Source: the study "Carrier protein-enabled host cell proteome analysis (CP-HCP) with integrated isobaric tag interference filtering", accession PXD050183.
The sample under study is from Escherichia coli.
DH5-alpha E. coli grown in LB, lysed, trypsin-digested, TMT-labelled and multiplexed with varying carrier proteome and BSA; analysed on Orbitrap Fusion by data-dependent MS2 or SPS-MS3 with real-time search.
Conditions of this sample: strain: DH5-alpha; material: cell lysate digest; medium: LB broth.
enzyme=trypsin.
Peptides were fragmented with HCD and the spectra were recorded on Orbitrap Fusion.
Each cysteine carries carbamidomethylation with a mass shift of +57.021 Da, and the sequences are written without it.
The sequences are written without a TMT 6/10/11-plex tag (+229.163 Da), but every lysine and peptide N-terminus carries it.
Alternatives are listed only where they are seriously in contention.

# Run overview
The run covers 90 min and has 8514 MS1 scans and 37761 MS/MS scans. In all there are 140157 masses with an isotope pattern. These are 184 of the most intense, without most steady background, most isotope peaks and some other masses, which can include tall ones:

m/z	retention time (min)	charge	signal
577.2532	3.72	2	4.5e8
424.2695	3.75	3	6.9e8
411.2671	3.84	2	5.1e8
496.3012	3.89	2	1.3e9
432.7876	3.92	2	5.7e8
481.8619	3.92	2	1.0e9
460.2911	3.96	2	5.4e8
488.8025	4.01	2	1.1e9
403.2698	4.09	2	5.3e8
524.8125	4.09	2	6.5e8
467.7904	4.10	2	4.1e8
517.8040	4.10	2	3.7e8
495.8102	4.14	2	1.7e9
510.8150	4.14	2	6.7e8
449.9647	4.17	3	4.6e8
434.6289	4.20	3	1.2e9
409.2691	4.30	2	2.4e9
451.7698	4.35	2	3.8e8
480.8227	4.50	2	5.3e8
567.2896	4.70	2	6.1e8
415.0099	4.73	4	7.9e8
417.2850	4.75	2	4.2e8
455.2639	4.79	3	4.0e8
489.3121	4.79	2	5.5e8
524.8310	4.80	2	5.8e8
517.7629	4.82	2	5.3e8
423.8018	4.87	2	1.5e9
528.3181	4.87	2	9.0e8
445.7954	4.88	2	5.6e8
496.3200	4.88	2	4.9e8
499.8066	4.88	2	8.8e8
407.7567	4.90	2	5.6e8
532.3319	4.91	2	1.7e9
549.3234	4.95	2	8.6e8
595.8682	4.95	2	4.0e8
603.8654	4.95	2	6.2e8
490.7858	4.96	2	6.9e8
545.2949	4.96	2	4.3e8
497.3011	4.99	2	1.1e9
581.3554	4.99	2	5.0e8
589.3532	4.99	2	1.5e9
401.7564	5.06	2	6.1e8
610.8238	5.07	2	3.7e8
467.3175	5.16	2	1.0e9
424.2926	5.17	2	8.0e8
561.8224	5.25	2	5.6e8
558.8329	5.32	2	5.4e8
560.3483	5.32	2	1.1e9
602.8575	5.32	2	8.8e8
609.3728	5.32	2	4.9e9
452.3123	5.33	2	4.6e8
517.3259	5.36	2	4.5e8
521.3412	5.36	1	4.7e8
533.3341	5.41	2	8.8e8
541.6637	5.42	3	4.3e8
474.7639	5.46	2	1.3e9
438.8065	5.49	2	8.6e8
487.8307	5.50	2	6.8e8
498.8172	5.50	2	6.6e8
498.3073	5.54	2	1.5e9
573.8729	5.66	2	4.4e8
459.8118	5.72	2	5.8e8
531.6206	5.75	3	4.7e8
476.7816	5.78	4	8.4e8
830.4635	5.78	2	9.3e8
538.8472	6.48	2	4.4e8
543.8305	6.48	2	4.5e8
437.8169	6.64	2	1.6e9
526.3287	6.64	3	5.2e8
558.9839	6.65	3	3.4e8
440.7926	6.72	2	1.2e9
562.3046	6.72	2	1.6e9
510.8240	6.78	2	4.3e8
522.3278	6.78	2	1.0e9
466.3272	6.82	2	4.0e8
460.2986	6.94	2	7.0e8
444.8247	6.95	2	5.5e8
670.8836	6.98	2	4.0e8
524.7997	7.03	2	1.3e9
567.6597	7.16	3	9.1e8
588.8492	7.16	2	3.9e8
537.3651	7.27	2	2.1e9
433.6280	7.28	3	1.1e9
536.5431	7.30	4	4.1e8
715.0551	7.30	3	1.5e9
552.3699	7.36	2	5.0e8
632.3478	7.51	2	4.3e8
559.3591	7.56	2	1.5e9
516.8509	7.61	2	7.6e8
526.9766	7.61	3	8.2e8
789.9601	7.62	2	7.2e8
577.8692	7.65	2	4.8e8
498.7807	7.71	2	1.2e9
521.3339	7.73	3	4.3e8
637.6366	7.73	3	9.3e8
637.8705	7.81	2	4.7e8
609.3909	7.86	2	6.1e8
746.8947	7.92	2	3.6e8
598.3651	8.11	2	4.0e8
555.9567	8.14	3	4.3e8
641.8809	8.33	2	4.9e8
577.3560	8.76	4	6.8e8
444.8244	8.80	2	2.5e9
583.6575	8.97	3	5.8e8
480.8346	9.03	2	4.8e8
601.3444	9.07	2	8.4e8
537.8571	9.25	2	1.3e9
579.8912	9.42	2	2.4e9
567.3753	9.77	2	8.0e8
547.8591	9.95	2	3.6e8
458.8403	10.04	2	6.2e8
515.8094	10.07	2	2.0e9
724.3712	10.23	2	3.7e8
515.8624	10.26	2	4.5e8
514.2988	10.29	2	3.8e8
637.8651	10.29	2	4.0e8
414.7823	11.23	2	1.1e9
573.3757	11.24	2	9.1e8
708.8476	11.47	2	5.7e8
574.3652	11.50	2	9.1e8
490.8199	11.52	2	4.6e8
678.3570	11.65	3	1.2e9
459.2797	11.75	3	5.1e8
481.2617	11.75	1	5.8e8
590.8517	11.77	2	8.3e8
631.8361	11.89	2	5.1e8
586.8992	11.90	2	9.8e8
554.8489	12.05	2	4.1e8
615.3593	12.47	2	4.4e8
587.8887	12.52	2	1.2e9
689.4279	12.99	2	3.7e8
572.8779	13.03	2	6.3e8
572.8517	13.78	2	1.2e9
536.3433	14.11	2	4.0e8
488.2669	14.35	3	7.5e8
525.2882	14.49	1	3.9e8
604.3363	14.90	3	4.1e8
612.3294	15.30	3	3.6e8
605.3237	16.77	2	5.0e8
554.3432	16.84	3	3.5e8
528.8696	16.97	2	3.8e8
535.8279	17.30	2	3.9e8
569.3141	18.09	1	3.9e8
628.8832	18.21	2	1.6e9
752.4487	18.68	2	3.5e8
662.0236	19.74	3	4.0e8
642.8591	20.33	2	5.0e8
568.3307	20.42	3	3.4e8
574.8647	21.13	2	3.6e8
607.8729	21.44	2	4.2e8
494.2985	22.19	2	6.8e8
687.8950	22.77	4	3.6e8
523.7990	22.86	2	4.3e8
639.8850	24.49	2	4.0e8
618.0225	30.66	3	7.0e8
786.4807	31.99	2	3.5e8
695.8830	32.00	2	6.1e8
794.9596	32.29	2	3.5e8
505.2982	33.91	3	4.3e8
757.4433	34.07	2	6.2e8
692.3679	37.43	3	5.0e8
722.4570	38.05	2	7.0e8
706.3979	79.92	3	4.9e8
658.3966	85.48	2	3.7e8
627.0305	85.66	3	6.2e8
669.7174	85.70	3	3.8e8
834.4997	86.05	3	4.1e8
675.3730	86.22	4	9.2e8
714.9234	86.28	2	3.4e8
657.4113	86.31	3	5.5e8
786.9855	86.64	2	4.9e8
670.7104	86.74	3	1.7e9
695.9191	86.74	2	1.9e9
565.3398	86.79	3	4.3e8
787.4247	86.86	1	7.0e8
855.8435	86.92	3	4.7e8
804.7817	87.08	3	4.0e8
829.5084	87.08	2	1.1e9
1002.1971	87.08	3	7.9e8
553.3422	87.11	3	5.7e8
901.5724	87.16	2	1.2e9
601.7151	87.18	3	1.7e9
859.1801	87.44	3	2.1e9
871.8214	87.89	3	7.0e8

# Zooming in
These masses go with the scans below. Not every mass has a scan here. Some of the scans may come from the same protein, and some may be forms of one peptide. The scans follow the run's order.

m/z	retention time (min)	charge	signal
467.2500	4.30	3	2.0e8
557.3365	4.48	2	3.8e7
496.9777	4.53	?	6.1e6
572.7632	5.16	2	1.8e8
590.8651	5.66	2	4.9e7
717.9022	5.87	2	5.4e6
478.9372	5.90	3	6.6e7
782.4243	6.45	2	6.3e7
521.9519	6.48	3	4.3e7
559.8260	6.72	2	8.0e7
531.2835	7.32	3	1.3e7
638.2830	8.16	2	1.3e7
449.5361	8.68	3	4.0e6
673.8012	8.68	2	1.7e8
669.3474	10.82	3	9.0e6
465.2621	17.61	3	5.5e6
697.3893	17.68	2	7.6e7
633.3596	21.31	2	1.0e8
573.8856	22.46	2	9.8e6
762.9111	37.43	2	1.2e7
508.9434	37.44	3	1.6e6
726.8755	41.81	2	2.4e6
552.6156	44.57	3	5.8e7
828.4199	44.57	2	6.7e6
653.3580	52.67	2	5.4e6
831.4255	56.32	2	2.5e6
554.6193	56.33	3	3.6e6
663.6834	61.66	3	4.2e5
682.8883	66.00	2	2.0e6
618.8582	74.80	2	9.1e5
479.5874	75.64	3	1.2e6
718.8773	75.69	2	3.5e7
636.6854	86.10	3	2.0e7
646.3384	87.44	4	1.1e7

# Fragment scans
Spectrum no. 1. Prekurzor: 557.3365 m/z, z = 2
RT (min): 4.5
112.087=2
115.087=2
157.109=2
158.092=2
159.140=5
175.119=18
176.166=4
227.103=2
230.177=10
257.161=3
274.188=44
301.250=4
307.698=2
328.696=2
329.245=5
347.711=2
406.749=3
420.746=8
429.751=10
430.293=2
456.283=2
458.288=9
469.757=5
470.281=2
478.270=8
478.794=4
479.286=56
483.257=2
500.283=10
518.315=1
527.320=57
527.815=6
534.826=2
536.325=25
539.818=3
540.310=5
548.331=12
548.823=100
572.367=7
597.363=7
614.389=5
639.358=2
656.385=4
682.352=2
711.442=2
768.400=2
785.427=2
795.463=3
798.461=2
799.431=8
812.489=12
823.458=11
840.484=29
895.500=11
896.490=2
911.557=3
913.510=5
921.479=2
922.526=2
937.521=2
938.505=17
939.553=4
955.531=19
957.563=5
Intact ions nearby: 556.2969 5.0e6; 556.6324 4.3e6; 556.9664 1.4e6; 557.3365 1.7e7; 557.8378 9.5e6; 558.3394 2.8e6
Fragment ions: y1 +R at 175.119, y2 +V at 274.188, y4 +PE at 500.283, y5 +R at 656.385, y5^2 at 328.696, y6 +E at 785.427, b1 +V at 329.245, b2 +E at 458.288, b3 +R at 614.389, b4 +P at 711.442, b5 +E at 840.484, b5^2 at 420.746, b6 +V at 939.553, b6^2 at 470.281, y1-H2O at 157.109, y1-NH3 at 158.092, y2-NH3 at 257.161, y4-NH3 at 483.257, y5-NH3 at 639.358, y6-NH3 at 768.400, b3-NH3 at 597.363, b4-NH3^2 at 347.711, b5-NH3 at 823.458, b6-NH3 at 922.526, a1 at 301.250, a2 at 430.293, a5 at 812.489, a6 at 911.557, prec-H2O^2 at 548.331, prec-NH3^2 at 548.823, int PE at 227.103, immonium R-NH3 at 112.087
Possible peptides: {"VERPEVR": 0.99}

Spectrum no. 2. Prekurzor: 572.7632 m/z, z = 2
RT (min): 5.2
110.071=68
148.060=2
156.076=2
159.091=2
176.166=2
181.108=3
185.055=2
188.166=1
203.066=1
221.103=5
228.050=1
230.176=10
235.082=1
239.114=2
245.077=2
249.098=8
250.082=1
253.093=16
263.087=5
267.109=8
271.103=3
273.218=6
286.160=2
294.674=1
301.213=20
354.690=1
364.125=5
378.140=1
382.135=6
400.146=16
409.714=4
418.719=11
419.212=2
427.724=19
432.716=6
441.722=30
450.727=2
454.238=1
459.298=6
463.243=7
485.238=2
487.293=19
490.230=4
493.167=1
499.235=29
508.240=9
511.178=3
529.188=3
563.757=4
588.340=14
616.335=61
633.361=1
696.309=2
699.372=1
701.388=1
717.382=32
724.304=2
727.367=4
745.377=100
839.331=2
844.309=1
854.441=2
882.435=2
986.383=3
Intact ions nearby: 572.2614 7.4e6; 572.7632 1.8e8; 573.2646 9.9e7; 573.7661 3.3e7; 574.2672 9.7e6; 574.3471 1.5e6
Fragment ions: y1 +E at 148.060, y2 +D at 263.087, y3 +H at 400.146, y4 +E at 529.188, y6 +WE at 844.309, b1 +A at 301.213, b2 +W at 487.293, b3 +E at 616.335, b4 +E at 745.377, b5 +H at 882.435, b5^2 at 441.722, b6^2 +D at 499.235, y2-H2O at 245.077, y3-H2O at 382.135, y4-H2O at 511.178, b4-H2O at 727.367, b5-H2O^2 at 432.716, b6-H2O^2 at 490.230, a1 at 273.218, a2 at 459.298, a3 at 588.340, a4 at 717.382, a5 at 854.441, prec-H2O^2 at 563.757, int EH-CO at 239.114, int EH-H2O at 249.098, int HD at 253.093, int EH at 267.109, immonium H at 110.071, immonium W at 159.091
Possible peptides: {"AWEEHDE": 0.98}

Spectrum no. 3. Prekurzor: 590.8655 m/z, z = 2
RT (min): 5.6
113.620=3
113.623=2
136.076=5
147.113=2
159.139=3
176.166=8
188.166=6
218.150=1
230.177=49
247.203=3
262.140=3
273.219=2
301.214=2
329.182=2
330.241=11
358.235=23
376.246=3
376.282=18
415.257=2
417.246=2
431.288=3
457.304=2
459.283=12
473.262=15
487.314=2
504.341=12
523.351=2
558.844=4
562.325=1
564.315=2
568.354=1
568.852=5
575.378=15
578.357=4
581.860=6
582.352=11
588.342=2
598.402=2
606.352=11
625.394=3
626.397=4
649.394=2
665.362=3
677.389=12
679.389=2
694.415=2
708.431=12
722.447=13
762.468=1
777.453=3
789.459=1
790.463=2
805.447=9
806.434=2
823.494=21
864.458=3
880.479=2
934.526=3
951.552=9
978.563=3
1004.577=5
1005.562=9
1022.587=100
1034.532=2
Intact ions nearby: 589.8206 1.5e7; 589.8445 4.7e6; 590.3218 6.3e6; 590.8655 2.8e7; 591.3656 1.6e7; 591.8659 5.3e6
Fragment ions: nothing assigned
Possible peptides: none found

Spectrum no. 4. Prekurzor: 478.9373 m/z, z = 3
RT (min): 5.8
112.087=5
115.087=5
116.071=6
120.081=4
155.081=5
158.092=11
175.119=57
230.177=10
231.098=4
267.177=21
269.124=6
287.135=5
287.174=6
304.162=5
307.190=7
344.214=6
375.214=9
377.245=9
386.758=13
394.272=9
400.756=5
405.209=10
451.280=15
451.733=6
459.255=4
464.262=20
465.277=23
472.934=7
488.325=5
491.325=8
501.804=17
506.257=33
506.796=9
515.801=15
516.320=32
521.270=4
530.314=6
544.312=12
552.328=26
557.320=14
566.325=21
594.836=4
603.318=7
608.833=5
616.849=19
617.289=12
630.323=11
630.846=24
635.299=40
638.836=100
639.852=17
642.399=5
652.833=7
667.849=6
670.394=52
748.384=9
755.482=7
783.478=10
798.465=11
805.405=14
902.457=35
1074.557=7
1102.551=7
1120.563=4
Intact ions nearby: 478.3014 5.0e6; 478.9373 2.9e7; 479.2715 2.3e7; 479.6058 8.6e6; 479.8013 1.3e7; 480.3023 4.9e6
Fragment ions: y1 +R at 175.119, y2 +E at 304.162, y3 +T at 405.209, y4 +T at 506.257, y5 +E at 635.299, y6 +I at 748.384, y7 +G at 805.405, y8 +P at 902.457, y8^2 at 451.733, b2^2 +FR at 267.177, b4^2 +PG at 344.214, b5^2 +I at 400.756, b6^2 +E at 465.277, b7^2 +T at 515.801, b8^2 +T at 566.325, b9^2 +E at 630.846, y1-NH3 at 158.092, y2-NH3 at 287.135, y5-H2O at 617.289, y9-NH3^2 at 521.270, b3-NH3^2 at 307.190, b4-NH3 at 670.394, b5-NH3 at 783.478, b7-H2O^2 at 506.796, b8-H2O^2 at 557.320, prec-H2O^3 at 472.934, int PG at 155.081, int ET at 231.098, immonium R-NH3 at 112.087, immonium F at 120.081
Possible peptides: {"FRPGIETTER": 0.99}

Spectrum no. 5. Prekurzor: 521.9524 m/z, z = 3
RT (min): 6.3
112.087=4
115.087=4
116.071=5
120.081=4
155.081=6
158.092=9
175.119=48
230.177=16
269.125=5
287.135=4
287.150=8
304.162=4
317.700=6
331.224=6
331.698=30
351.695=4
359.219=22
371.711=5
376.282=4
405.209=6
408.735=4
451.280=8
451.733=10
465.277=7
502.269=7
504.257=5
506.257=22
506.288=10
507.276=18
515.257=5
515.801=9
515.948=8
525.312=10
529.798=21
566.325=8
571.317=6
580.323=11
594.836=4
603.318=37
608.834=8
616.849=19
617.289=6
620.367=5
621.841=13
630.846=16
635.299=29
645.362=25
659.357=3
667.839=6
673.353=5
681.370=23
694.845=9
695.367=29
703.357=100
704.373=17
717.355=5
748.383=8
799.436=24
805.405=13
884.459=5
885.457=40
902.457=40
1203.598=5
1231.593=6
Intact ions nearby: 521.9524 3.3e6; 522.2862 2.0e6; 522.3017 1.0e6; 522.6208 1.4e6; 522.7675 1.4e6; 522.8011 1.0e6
Relative to scan 4, this peptide measures about 129.05 Da heavier. The peaks in common include scan 4's y2, y3, y4, y5, y6, y7, y8 and y8^2. Moved by the same mass, divided by the ion's charge: scan 4's b2^2 to 331.698 (b3^2 here), b4^2 to 408.735 (b5^2 here), b5^2 to 465.277 (b6^2 here), b6^2 to 529.798 (b7^2 here), b7^2 to 580.323 (b8^2 here).
Fragment ions: y1 +R at 175.119, y2 +E at 304.162, y3 +T at 405.209, y4 +T at 506.257, y5 +E at 635.299, y6 +I at 748.383, y7 +G at 805.405, y8 +P at 902.457, y8^2 at 451.733, y10^2 +FR at 603.318, b3^2 +EFR at 331.698, b5^2 +PG at 408.735, b6^2 +I at 465.277, b7^2 +E at 529.798, b8^2 +T at 580.323, b9^2 +T at 630.846, b10^2 +E at 695.367, y1-NH3 at 158.092, y2-NH3 at 287.135, y5-H2O at 617.289, b3-NH3 at 645.362, b4-NH3^2 at 371.711, b5-NH3 at 799.436, b8-H2O^2 at 571.317, b9-H2O^2 at 621.841, prec-H2O^3 at 515.948, int PG at 155.081, immonium R-NH3 at 112.087, immonium F at 120.081
Possible peptides: {"EFRPGIETTER": 0.99}

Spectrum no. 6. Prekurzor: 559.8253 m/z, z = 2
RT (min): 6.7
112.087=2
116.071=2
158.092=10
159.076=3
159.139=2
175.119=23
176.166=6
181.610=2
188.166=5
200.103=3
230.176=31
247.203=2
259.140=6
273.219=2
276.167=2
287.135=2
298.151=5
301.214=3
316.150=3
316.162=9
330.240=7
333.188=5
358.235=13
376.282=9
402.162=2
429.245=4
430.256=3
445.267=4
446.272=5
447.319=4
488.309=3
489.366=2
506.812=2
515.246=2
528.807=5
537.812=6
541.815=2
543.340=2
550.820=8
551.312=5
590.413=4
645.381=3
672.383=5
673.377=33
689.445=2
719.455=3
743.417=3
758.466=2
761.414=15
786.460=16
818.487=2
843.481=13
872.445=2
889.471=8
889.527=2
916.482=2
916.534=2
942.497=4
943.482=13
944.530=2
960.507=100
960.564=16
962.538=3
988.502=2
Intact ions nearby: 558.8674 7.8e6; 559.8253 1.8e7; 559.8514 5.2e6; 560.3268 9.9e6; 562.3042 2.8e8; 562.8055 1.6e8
Fragment ions: y1 +R at 175.119, y2 +T at 276.167, y3 +G at 333.188, y4 +L at 446.272, y7 +SDI at 761.414, b1 +Q at 358.235, b2 +S at 445.267, b4 +DI at 673.377, b5 +L at 786.460, b6 +G at 843.481, b7 +T at 944.530, y1-NH3 at 158.092, y2-NH3 at 259.140, y3-NH3 at 316.162, y4-NH3 at 429.245, y7-H2O at 743.417, a1 at 330.240, a4 at 645.381, a5 at 758.466, a7 at 916.534, prec-H2O^2 at 550.820, prec-NH3^2 at 551.312, int SDI at 316.150, immonium R-NH3 at 112.087
Possible peptides: {"QSDILGTR": 0.98}

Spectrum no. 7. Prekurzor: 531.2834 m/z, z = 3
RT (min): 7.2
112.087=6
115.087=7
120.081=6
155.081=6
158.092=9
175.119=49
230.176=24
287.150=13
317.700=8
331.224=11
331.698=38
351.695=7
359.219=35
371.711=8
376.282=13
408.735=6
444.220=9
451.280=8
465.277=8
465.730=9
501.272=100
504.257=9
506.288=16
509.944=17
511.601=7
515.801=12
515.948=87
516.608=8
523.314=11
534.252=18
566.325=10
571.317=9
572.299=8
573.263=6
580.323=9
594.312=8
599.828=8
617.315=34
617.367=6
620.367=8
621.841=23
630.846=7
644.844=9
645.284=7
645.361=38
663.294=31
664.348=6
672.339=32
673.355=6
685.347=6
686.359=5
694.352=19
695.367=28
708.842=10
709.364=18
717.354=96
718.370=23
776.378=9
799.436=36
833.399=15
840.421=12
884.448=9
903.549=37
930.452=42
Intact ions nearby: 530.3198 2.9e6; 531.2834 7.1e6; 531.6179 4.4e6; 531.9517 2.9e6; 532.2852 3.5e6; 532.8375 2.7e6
Compared with scan 5, this peptide measures about 27.99 Da heavier. Recurring here: scan 5's b3^2, b5^2, b6^2, b8^2 and y1. Moved by the same mass, divided by the ion's charge: scan 5's b9^2 to 644.844, b10^2 to 709.364, y4 to 534.252, y5 to 663.294, y6 to 776.378.
Fragment ions: y1 +R at 175.119, y4 +TT[Formyl]E at 534.252, y5 +E at 663.294, y6 +I at 776.378, y7 +G at 833.399, y8 +P at 930.452, y8^2 at 465.730, y10^2 +FR at 617.315, b1 +E at 359.219, b2 +F at 506.288, b3^2 +R at 331.698, b5^2 +PG at 408.735, b6^2 +I at 465.277, b8^2 +ET at 580.323, b9^2 +T[Formyl] at 644.844, b10^2 +E at 709.364, y1-NH3 at 158.092, y5-H2O at 645.284, b3-NH3 at 645.361, b4-NH3^2 at 371.711, b5-NH3 at 799.436, b8-H2O^2 at 571.317, a1 at 331.224, immonium R-NH3 at 112.087, immonium F at 120.081
Possible peptides: {"EFRPGIETT[Formyl]ER": 0.55, "EFRPGIET[Formyl]TER": 0.30}

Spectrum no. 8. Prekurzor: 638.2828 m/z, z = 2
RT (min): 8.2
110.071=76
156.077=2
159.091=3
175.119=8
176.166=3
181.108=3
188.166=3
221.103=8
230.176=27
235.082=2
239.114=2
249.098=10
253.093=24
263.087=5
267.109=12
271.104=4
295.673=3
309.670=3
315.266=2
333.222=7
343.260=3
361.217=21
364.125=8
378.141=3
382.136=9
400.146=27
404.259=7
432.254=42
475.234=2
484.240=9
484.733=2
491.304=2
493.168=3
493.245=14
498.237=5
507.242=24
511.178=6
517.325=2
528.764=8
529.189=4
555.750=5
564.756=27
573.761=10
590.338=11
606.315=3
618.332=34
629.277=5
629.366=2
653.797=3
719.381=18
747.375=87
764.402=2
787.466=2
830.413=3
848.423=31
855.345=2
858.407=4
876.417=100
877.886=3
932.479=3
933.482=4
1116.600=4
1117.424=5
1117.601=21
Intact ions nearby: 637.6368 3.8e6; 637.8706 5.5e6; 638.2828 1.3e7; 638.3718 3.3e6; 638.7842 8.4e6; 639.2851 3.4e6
Against scan 2, the neutral mass is about 131.04 Da heavier. Shared peaks include scan 2's y2, y3 and y4. Moved by the same mass, divided by the ion's charge: that scan's b1 to 432.254 (b2 here), b2 to 618.332 (b3 here), b3 to 747.375 (b4 here), b4 to 876.417 (b5 here), b5^2 to 507.242 (b6^2 here).
Fragment ions: y2 +DE at 263.087, y3 +H at 400.146, y4 +E at 529.189, b1 +M at 361.217, b2 +A at 432.254, b3 +W at 618.332, b4 +E at 747.375, b5 +E at 876.417, b6^2 +H at 507.242, b7^2 +D at 564.756, y3-H2O at 382.136, y4-H2O at 511.178, b5-H2O at 858.407, b6-H2O^2 at 498.237, b7-H2O^2 at 555.750, a1 at 333.222, a2 at 404.259, a3 at 590.338, a4 at 719.381, a5 at 848.423, prec-H2O^2 at 629.277, int EH-CO at 239.114, int EH-H2O at 249.098, int HD at 253.093, int EH at 267.109, immonium H at 110.071, immonium W at 159.091
Possible peptides: {"MAWEEHDE": 0.99}

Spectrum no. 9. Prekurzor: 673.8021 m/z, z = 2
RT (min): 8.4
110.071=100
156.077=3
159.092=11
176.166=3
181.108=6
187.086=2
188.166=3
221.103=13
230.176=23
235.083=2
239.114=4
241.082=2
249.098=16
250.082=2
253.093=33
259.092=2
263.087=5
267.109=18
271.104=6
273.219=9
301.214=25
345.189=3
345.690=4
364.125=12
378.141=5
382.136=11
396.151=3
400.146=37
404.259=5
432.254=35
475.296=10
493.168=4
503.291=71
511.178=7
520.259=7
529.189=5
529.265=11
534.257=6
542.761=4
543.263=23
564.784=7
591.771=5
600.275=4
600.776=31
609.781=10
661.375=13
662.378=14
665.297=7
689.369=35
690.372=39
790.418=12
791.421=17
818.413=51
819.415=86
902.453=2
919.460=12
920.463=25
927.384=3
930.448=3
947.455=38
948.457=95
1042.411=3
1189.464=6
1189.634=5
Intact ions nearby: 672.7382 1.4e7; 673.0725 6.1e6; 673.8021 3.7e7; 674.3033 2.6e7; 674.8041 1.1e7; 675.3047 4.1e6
Compared with scan 8, this peptide measures about 71.04 Da heavier. The peaks in common include that scan's y2, y3 and y4. Moved by the same mass: scan 8's b1 to 432.254 (b2 here), b2 to 503.291 (b3 here), b3 to 689.369 (b4 here), b4 to 818.413 (b5 here), b5 to 947.455 (b6 here).
Fragment ions: y2 +DE at 263.087, y3 +H at 400.146, y4 +E at 529.189, b1 +A at 301.214, b2 +M at 432.254, b3 +A at 503.291, b4 +W at 689.369, b5 +E at 818.413, b6 +E at 947.455, b7^2 +H at 542.761, b8^2 +D at 600.275, y3-H2O at 382.136, y4-H2O at 511.178, a1 at 273.219, a2 at 404.259, a3 at 475.296, a4 at 661.375, a5 at 790.418, a6 at 919.460, prec-NH3^2 at 665.297, int EH-CO at 239.114, int EE-H2O at 241.082, int EH-H2O at 249.098, int HD at 253.093, int EE at 259.092, int EH at 267.109, int EEH-H2O at 378.141, int EEH at 396.151, immonium H at 110.071, immonium W at 159.092
Possible peptides: {"AMAWEEHDE": 0.99}

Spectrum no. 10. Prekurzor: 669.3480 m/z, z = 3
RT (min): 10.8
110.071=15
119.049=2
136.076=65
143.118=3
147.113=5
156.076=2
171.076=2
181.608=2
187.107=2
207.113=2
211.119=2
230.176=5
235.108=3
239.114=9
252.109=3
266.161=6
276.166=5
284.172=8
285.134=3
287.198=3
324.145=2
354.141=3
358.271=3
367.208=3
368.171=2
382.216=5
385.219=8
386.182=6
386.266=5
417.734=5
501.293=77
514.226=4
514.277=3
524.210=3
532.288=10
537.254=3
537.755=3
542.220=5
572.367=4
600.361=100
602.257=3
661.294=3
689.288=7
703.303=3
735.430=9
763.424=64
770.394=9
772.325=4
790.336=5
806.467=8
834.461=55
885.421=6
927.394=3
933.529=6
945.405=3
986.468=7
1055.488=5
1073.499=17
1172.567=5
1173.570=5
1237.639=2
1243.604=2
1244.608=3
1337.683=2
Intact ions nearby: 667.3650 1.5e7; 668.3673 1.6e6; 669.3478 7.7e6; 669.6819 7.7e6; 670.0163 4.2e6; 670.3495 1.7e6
Fragment ions: nothing assigned
Possible peptides: unidentified

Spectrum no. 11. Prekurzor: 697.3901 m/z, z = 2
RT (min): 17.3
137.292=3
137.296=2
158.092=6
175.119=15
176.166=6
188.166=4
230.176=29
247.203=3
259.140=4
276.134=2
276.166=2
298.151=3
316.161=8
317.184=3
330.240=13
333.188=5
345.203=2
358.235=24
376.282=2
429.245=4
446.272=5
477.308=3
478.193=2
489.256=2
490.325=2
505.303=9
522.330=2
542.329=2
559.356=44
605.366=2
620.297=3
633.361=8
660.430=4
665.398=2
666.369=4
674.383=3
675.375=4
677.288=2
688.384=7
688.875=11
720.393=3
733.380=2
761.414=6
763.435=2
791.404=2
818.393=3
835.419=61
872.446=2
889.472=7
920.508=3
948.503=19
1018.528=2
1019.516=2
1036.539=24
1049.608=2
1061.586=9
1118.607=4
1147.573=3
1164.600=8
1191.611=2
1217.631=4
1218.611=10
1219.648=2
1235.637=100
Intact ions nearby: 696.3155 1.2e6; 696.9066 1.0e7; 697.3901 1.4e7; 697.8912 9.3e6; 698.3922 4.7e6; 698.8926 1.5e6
Compared with scan 6, this peptide measures about 275.13 Da heavier. The peaks in common include scan 6's b1, y1, y2, y3, y4 and y7. Shifted by that mass: scan 6's b2 to 720.393 (b4 here), b4 to 948.503 (b6 here), b5 to 1061.586 (b7 here), b6 to 1118.607 (b8 here), b7 to 1219.648 (b9 here).
Fragment ions: y1 +R at 175.119, y2 +T at 276.166, y3 +G at 333.188, y4 +L at 446.272, y5 +I at 559.356, y6 +D at 674.383, y7 +S at 761.414, y8 +Q at 889.472, y9 +F at 1036.539, b1 +Q at 358.235, b2 +F at 505.303, b3 +Q at 633.361, b4 +S at 720.393, b5 +D at 835.419, b6 +I at 948.503, b7 +L at 1061.586, b8 +G at 1118.607, b9 +T at 1219.648, y1-NH3 at 158.092, y2-NH3 at 259.140, y3-NH3 at 316.161, y4-NH3 at 429.245, y5-NH3 at 542.329, y8-NH3 at 872.446, y9-H2O at 1018.528, y9-NH3 at 1019.516, b5-NH3 at 818.393, a1 at 330.240, a2 at 477.308, a3 at 605.366, a6 at 920.508, prec-H2O^2 at 688.384, prec-NH3^2 at 688.875, int FQ at 276.134, int FQSD at 478.193
Possible peptides: {"QFQSDILGTR": 0.99}

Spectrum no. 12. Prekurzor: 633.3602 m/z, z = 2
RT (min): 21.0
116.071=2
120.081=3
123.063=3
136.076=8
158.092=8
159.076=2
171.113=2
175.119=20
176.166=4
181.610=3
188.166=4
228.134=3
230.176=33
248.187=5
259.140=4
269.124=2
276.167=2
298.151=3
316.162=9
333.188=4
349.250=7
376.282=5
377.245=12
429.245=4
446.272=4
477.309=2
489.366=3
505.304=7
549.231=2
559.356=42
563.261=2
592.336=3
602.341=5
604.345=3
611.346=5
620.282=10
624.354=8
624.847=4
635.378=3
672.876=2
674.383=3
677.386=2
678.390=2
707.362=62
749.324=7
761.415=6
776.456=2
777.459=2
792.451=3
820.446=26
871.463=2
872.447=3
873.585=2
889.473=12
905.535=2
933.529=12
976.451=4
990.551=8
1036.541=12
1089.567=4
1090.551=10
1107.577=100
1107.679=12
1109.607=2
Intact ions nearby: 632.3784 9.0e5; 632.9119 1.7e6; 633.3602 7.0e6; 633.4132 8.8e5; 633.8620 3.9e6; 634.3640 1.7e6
Compared with scan 11, the neutral mass is about 128.06 Da lighter. Shared peaks include that scan's y1, y2, y3, y4, y5, y6, y7 and y8. Shifted by that mass: scan 11's b5 to 707.362 (b4 here), b6 to 820.446 (b5 here), b7 to 933.529 (b6 here), b8 to 990.551 (b7 here).
Fragment ions: y1 +R at 175.119, y2 +T at 276.167, y3 +G at 333.188, y4 +L at 446.272, y5 +I at 559.356, y6 +D at 674.383, y7 +S at 761.415, y8 +Q at 889.473, b4 at 707.362, b5 +I at 820.446, b6 +L at 933.529, b7 +G at 990.551, y1-NH3 at 158.092, y2-NH3 at 259.140, y3-NH3 at 316.162, y4-NH3 at 429.245, y8-H2O at 871.463, y8-NH3 at 872.447, a6 at 905.535, prec-H2O^2 at 624.354, prec-NH3^2 at 624.847, int GT at 159.076, int LG at 171.113, immonium F at 120.081
Possible peptides: {"FQSDILGTR": 0.99}

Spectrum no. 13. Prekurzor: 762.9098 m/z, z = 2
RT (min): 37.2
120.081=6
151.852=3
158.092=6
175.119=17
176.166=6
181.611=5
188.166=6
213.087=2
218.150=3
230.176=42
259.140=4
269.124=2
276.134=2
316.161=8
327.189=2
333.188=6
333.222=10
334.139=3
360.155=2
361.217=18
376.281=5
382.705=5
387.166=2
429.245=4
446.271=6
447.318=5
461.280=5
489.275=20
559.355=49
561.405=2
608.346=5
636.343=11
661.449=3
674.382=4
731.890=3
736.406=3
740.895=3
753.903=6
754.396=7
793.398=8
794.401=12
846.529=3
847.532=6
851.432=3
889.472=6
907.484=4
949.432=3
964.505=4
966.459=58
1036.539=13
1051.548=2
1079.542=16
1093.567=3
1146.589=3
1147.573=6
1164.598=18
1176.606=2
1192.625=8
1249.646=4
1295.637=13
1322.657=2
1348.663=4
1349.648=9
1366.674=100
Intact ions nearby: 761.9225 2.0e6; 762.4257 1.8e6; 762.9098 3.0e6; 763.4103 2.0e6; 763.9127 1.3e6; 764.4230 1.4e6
Against scan 11, this peptide measures about 131.04 Da heavier. The peaks in common include scan 11's y1, y3, y4, y5, y6, y8 and y9. Shifted by that mass: that scan's b1 to 489.275 (b2 here), b2 to 636.343 (b3 here), b4 to 851.432 (b5 here), b5 to 966.459 (b6 here), b6 to 1079.542 (b7 here).
Fragment ions: y1 +R at 175.119, y3 +GT at 333.188, y4 +L at 446.271, y5 +I at 559.355, y6 +D at 674.382, y8 +QS at 889.472, y9 +F at 1036.539, y10 +Q at 1164.598, b2 +MQ at 489.275, b3 +F at 636.343, b5 +QS at 851.432, b6 +D at 966.459, b7 +I at 1079.542, b8 +L at 1192.625, b9 +G at 1249.646, y1-NH3 at 158.092, y2-NH3 at 259.140, y3-NH3 at 316.161, y4-NH3 at 429.245, y10-H2O at 1146.589, y10-NH3 at 1147.573, b6-NH3 at 949.432, a2 at 461.280, a3 at 608.346, a7 at 1051.548, prec-H2O^2 at 753.903, prec-NH3^2 at 754.396, int QF at 276.134, immonium F at 120.081
Possible peptides: {"MQFQSDILGTR": 0.99}

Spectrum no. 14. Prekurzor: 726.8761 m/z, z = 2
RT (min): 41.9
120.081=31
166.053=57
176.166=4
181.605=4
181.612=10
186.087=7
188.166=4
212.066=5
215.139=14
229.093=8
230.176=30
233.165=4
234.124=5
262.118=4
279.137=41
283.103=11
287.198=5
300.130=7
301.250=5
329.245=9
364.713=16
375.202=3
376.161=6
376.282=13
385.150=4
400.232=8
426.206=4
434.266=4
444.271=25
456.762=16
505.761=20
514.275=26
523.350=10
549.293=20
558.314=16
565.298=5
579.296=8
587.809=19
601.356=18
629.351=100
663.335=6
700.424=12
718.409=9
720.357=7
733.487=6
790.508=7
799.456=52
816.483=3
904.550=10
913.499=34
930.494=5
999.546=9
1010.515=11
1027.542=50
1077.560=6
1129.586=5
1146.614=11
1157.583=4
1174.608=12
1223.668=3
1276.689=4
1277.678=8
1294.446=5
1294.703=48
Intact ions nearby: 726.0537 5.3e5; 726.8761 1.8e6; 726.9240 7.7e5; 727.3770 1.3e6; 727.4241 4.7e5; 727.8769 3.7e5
Fragment ions: y1 +M[Oxidation] at 166.053, y2 +L at 279.137, y3 +F at 426.206, b1 +V at 329.245, b2 +D at 444.271, b4 +GG at 558.314, b5 +A at 629.351, b7 +VA at 799.456, b8 +N at 913.499, b9 +N at 1027.542, b10 +F at 1174.608, y2-CH4SO at 215.139, b9-NH3 at 1010.515, b10-NH3 at 1157.583, a5 at 601.356, a9 at 999.546, a10 at 1146.614, int AN at 186.087, int NN at 229.093, int NF-CO at 234.124, int NF at 262.118, int ANN at 300.130, int NFL at 375.202, int NNF at 376.161, immonium F at 120.081
Possible peptides: {"VDGGAVANNFLM[Oxidation]": 0.99}

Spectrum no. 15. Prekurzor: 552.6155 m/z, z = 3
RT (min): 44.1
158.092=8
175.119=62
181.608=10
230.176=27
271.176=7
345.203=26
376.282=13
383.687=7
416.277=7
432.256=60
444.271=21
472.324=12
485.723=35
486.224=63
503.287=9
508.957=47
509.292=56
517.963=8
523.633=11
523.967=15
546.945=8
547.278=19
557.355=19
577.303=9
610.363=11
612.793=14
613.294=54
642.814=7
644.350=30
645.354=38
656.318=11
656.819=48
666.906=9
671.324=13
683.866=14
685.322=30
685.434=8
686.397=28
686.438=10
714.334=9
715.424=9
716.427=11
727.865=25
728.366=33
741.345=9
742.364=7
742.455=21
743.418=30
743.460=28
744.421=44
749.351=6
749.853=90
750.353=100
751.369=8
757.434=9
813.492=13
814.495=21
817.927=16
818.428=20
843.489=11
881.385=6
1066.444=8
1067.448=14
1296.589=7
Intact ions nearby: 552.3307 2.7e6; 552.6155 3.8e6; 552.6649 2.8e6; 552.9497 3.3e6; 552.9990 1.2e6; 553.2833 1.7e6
Fragment ions: y1 +R at 175.119, y4 +SGI at 432.256, y9^2 at 485.723, y12^2 +VLE at 656.318, b1 +D at 345.203, b2 +V at 444.271, b3 +L at 557.355, b4 +E at 686.397, b5 +A at 757.434, y1-NH3 at 158.092, y2-NH3 at 271.176, y7-H2O at 750.353, y8-H2O at 881.385, a2 at 416.277, prec-NH3^3 at 546.945
Possible peptides: {"DVLEAMQADSGIR plus a sodium ion in place of a proton (+21.982 Da), site not determined": 0.90}

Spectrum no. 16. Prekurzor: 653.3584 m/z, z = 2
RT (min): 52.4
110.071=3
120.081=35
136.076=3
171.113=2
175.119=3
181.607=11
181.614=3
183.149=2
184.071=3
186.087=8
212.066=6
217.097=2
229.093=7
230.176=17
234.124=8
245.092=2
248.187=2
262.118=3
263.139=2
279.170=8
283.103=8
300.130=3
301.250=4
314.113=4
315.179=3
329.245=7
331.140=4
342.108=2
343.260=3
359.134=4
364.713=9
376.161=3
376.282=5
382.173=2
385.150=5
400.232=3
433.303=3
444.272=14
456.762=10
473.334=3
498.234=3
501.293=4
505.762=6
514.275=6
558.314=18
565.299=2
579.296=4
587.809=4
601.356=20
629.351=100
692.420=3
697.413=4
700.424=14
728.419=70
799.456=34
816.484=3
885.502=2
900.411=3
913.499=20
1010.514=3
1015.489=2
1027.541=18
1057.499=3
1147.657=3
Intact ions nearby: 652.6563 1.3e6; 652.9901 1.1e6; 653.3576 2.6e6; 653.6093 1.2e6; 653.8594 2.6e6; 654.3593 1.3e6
Compared with scan 14, this peptide measures about 147.04 Da lighter. Recurring here: scan 14's b1, b2, b4, b5, b7, b8 and b9. Shifted by that mass: that scan's y3 to 279.170 (y2 here).
Fragment ions: y2 +FL at 279.170, b1 +V at 329.245, b2 +D at 444.272, b3 +G at 501.293, b4 +G at 558.314, b5 +A at 629.351, b6 +V at 728.419, b7 +A at 799.456, b8 +N at 913.499, b9 +N at 1027.541, b9-NH3 at 1010.514, a1 at 301.250, a5 at 601.356, a6 at 700.424, a8 at 885.502, int AV at 171.113, int AN at 186.087, int NN at 229.093, int NF-CO at 234.124, int NF at 262.118, int ANN at 300.130, immonium F at 120.081
Possible peptides: {"VDGGAVANNFL": 0.99}

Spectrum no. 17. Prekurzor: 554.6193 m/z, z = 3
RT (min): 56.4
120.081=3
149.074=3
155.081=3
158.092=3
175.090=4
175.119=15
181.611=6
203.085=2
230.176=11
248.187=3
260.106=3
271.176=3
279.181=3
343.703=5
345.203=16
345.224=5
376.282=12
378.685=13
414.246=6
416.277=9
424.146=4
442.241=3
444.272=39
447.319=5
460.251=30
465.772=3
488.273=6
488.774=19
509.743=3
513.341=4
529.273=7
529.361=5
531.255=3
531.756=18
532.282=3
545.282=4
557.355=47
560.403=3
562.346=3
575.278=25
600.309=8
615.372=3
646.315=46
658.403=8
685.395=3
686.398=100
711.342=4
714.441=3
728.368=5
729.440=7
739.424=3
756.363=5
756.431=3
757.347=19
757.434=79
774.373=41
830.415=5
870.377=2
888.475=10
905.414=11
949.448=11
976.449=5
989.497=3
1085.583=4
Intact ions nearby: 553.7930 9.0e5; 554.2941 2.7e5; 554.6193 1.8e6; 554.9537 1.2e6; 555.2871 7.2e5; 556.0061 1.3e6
Against scan 15, this peptide measures about 6.01 Da heavier. The peaks in common include scan 15's b4, b5 and y1.
Fragment ions: y1 +R at 175.119, y3 +GI at 345.224, y4 +S[Formyl] at 460.251, y5 +D at 575.278, y6 +A at 646.315, y7 +Q at 774.373, y8 +M at 905.414, y9 +A at 976.449, b4 at 686.398, b5 +A at 757.434, b6 +M at 888.475, y1-NH3 at 158.092, y2-NH3 at 271.176, y4-H2O at 442.241, y7-H2O at 756.363, y7-NH3 at 757.347, y7-H2O^2 at 378.685, b5-H2O at 739.424, int AM-CO at 175.090, int AM at 203.085, int MQ at 260.106
Possible peptides: {"DVLEAMQADS[Formyl]GIR": 0.90}

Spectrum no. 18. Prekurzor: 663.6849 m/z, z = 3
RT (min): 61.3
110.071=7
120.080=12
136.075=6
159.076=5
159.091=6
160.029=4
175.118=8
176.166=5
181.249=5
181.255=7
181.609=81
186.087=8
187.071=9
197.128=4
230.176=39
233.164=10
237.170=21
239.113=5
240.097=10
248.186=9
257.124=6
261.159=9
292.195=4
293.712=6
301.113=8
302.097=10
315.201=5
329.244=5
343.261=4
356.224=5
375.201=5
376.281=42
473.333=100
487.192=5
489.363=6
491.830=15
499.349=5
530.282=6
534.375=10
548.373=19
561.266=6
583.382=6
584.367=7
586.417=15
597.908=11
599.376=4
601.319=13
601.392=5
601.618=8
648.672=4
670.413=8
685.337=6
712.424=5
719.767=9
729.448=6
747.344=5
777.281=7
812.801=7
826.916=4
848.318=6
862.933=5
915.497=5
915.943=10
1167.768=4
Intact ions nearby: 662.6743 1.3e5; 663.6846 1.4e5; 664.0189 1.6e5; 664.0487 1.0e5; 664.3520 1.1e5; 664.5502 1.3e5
Fragment ions: nothing assigned
Possible peptides: not identified

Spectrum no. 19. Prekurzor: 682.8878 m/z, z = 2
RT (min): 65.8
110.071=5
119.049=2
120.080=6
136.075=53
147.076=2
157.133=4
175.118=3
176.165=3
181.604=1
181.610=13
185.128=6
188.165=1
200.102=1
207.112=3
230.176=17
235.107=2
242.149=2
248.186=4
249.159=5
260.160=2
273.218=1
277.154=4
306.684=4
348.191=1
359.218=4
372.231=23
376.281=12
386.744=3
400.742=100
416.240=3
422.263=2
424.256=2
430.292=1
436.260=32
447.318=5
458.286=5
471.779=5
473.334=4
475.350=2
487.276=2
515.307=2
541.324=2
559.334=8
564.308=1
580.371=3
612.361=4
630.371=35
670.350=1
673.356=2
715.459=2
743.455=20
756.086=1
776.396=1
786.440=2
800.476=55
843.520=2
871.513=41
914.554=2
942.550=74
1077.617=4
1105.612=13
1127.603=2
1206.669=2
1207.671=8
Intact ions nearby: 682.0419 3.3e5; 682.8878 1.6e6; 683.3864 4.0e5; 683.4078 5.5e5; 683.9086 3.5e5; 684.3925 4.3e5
Fragment ions: y2 +AG at 147.076, y3 +L at 260.160, b1 +E at 359.218, b2 +V at 458.286, b3 +T at 559.334, b4 +A at 630.371, b5 +L at 743.455, b6 +G at 800.476, b7 +A at 871.513, b8 +A at 942.550, b9 +Y at 1105.612, y3-H2O at 242.149, b3-H2O at 541.324, b4-H2O at 612.361, a2 at 430.292, a5 at 715.459, a7 at 843.520, a8 at 914.554, a9 at 1077.617, int AL-CO at 157.133, int AL at 185.128, int GAA at 200.102, int AY-CO at 207.112, int AY at 235.107, int YL-CO at 249.159, int YL at 277.154, immonium Y at 136.075
Possible peptides: {"EVTALGAAYLAG": 0.99}

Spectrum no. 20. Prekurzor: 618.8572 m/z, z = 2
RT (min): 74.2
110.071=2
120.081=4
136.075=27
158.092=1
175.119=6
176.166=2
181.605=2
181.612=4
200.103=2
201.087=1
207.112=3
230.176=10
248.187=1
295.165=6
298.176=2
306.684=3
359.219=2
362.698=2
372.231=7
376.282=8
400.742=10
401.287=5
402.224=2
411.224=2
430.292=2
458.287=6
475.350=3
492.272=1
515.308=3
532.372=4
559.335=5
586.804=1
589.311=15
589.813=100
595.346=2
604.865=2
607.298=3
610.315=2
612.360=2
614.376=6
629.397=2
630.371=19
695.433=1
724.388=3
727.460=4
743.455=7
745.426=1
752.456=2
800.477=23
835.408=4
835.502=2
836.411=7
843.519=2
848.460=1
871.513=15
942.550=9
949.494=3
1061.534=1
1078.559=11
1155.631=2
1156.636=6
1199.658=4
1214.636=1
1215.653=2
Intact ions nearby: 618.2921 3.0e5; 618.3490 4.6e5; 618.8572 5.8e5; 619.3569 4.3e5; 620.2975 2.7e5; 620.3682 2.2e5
Compared with scan 19, this peptide measures about 128.06 Da lighter. Recurring here: scan 19's b1, b2, b3, b4, b5, b6, b7 and b8.
Fragment ions: y2 +YL at 295.165, b1 +E at 359.219, b2 +V at 458.287, b3 +T at 559.335, b4 +A at 630.371, b5 +L at 743.455, b6 +G at 800.477, b7 +A at 871.513, b8 +A at 942.550, b4-H2O at 612.360, a2 at 430.292, a7 at 843.519, int GAA at 200.103, immonium Y at 136.075
Possible peptides: {"EVTALGAAYL": 0.99}

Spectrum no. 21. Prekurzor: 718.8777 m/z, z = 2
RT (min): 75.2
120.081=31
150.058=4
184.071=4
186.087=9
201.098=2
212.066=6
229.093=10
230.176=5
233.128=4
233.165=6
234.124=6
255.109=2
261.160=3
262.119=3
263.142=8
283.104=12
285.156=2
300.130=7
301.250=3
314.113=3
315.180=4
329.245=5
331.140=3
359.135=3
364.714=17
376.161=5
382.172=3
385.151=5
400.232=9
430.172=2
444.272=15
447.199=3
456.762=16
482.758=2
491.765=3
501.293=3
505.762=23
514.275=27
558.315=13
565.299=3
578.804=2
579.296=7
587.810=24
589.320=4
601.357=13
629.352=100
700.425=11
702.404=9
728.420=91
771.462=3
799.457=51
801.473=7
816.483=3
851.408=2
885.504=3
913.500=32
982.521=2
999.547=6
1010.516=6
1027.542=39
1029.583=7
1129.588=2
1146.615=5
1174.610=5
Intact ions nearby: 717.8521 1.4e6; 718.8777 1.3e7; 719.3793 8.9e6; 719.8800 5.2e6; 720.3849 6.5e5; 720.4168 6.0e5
Against scan 14, the neutral mass is about 16.00 Da lighter. Recurring here: scan 14's b1, b2, b4, b5, b7, b8, b9 and b10. Shifted by that mass: scan 14's y1 to 150.058, y2 to 263.142.
Fragment ions: y1 +M at 150.058, y2 +L at 263.142, b1 +V at 329.245, b2 +D at 444.272, b3 +G at 501.293, b4 +G at 558.315, b5 +A at 629.352, b6 +V at 728.420, b7 +A at 799.457, b8 +N at 913.500, b9 +N at 1027.542, b10 +F at 1174.610, b9-NH3 at 1010.516, a1 at 301.250, a5 at 601.357, a6 at 700.425, a7 at 771.462, a8 at 885.504, a9 at 999.547, a10 at 1146.615, int AN at 186.087, int NN-CO at 201.098, int NN at 229.093, int FL-CO at 233.165, int NF-CO at 234.124, int FL at 261.160, int NF at 262.119, int VAN at 285.156, int ANN at 300.130, int NNF at 376.161, int ANNF at 447.199, immonium F at 120.081
Possible peptides: {"VDGGAVANNFLM": 0.99}

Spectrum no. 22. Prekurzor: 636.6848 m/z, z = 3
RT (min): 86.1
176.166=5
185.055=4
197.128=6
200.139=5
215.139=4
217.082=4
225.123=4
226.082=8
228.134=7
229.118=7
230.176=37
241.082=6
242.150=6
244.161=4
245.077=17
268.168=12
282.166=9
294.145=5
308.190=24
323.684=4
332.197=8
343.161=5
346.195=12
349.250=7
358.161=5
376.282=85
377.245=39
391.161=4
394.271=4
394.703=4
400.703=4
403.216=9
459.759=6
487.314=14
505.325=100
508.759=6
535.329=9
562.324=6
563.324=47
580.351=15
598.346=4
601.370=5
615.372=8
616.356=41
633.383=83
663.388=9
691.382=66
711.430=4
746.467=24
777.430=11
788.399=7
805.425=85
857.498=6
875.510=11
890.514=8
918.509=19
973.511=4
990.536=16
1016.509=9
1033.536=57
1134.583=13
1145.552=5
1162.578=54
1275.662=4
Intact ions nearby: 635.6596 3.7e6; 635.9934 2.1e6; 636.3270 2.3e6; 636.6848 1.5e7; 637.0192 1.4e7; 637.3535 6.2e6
Fragment ions: y1 +K at 376.282, y2 +E at 505.325, y3 +Q at 633.383, y4 +L at 746.467, y5 +E at 875.510, y6 +D at 990.536, b1 +F at 377.245, b2 +W at 563.324, b3 +Q at 691.382, b4 +N at 805.425, b5 +L at 918.509, b6 +D at 1033.536, b7 +E at 1162.578, b8 +L at 1275.662, y2-H2O at 487.314, y2-H2O^2 at 244.161, y3-H2O at 615.372, y3-NH3 at 616.356, y3-H2O^2 at 308.190, y5-H2O at 857.498, y6-NH3 at 973.511, b4-NH3 at 788.399, b6-NH3 at 1016.509, b7-NH3 at 1145.552, a1 at 349.250, a2 at 535.329, a3 at 663.388, a4 at 777.430, a5 at 890.514, a7 at 1134.583, int NL-CO at 200.139, int DE-CO at 217.082, int NL at 228.134, int LD at 229.118, int LQ at 242.150, int DE at 245.077, int NLD at 343.161, int LDE at 358.161
Possible peptides: {"FWQNLDELQEK": 0.99}

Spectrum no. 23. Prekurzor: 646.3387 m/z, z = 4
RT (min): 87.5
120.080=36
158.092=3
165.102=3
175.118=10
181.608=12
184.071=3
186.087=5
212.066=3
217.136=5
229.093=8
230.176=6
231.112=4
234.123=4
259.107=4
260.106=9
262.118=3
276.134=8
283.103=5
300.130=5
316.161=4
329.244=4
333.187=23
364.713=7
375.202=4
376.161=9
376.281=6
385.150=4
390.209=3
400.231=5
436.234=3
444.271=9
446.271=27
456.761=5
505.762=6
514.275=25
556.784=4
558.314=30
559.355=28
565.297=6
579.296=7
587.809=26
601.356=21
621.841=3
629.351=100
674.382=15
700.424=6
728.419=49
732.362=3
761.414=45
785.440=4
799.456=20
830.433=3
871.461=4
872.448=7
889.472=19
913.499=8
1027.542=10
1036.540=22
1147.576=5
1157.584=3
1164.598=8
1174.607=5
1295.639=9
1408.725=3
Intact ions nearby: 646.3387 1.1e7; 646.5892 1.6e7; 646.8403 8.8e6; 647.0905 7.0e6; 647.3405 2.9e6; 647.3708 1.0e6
Compared with scan 13, the neutral mass is about 1057.52 Da heavier. The peaks in common include scan 13's y1, y3, y4, y5, y6, y8, y9 and y10.
Fragment ions: y1 +R at 175.118, y3 +GT at 333.187, y4 +L at 446.271, y5 +I at 559.355, y6 +D at 674.382, y7 +S at 761.414, y8 +Q at 889.472, y9 +F at 1036.540, y10 +Q at 1164.598, y11 +M at 1295.639, y12 +L at 1408.725, b4 at 558.314, b5 +A at 629.351, b6 +V at 728.419, b7 +A at 799.456, b8 +N at 913.499, b9 +N at 1027.542, b10 +F at 1174.607, y1-NH3 at 158.092, y3-NH3 at 316.161, y8-H2O at 871.461, y8-NH3 at 872.448, y8-H2O^2 at 436.234, y10-NH3 at 1147.576, b10-NH3 at 1157.584, int AN at 186.087, int NN at 229.093, int NF-CO at 234.123, int MQ at 260.106, int NF at 262.118, int QF at 276.134, int ANN at 300.130, int NFL at 375.202, int NNF at 376.161, immonium F at 120.080
Possible peptides: {"VDGGAVANNFLMQFQSDILGTR": 0.99}

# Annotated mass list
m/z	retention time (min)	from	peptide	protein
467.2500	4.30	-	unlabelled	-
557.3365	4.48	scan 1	VERPEVR	glpK
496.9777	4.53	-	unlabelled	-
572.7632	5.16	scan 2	AWEEHDE	glpK
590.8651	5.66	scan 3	unlabelled	-
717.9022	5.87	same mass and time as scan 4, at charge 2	FRPGIETTER	glpK
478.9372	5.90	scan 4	FRPGIETTER	glpK
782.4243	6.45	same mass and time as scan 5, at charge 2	EFRPGIETTER	glpK
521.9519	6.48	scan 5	EFRPGIETTER	glpK
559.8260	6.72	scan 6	QSDILGTR	glpK
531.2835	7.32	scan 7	EFRPGIETT[Formyl]ER (site uncertain)	glpK
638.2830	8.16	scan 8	MAWEEHDE	glpK
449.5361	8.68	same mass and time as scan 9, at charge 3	AMAWEEHDE	glpK
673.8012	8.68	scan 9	AMAWEEHDE	glpK
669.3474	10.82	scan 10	unlabelled	-
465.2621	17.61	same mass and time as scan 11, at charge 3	QFQSDILGTR	glpK
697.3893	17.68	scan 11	QFQSDILGTR	glpK
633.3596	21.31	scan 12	FQSDILGTR	glpK
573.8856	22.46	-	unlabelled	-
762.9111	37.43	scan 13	MQFQSDILGTR	glpK
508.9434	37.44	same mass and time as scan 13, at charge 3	MQFQSDILGTR	glpK
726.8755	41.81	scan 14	VDGGAVANNFLM[Oxidation]	glpK
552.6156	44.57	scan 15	DVLEAMQADSGIR and a sodium ion in place of a proton (+21.982 Da), position not fixed by the fragments	glpK
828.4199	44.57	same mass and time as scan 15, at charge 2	DVLEAMQADSGIR with a sodium ion in place of a proton (+21.982 Da) (unlocalised)	glpK
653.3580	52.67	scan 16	VDGGAVANNFL	glpK
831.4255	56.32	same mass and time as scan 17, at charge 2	DVLEAMQADS[Formyl]GIR	glpK
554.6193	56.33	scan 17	DVLEAMQADS[Formyl]GIR	glpK
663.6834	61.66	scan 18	unlabelled	-
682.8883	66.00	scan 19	EVTALGAAYLAG	glpK
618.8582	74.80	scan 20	EVTALGAAYL	glpK
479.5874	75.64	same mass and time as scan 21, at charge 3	VDGGAVANNFLM	glpK
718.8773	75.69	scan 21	VDGGAVANNFLM	glpK
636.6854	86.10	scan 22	FWQNLDELQEK	glpK
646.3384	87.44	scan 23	VDGGAVANNFLMQFQSDILGTR	glpK

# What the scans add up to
- Scans 1, 2, 4, 5, 6, 7, 8, 9, 11, 12, 13, 14, 15, 16, 17, 19, 20, 21, 22 and 23: 17 peptides of Glycerol kinase (glpK, P0A6F4). These scans cover residues 391-403, 409-449, 454-464, 470-480 and 494-502 of its 502 residues.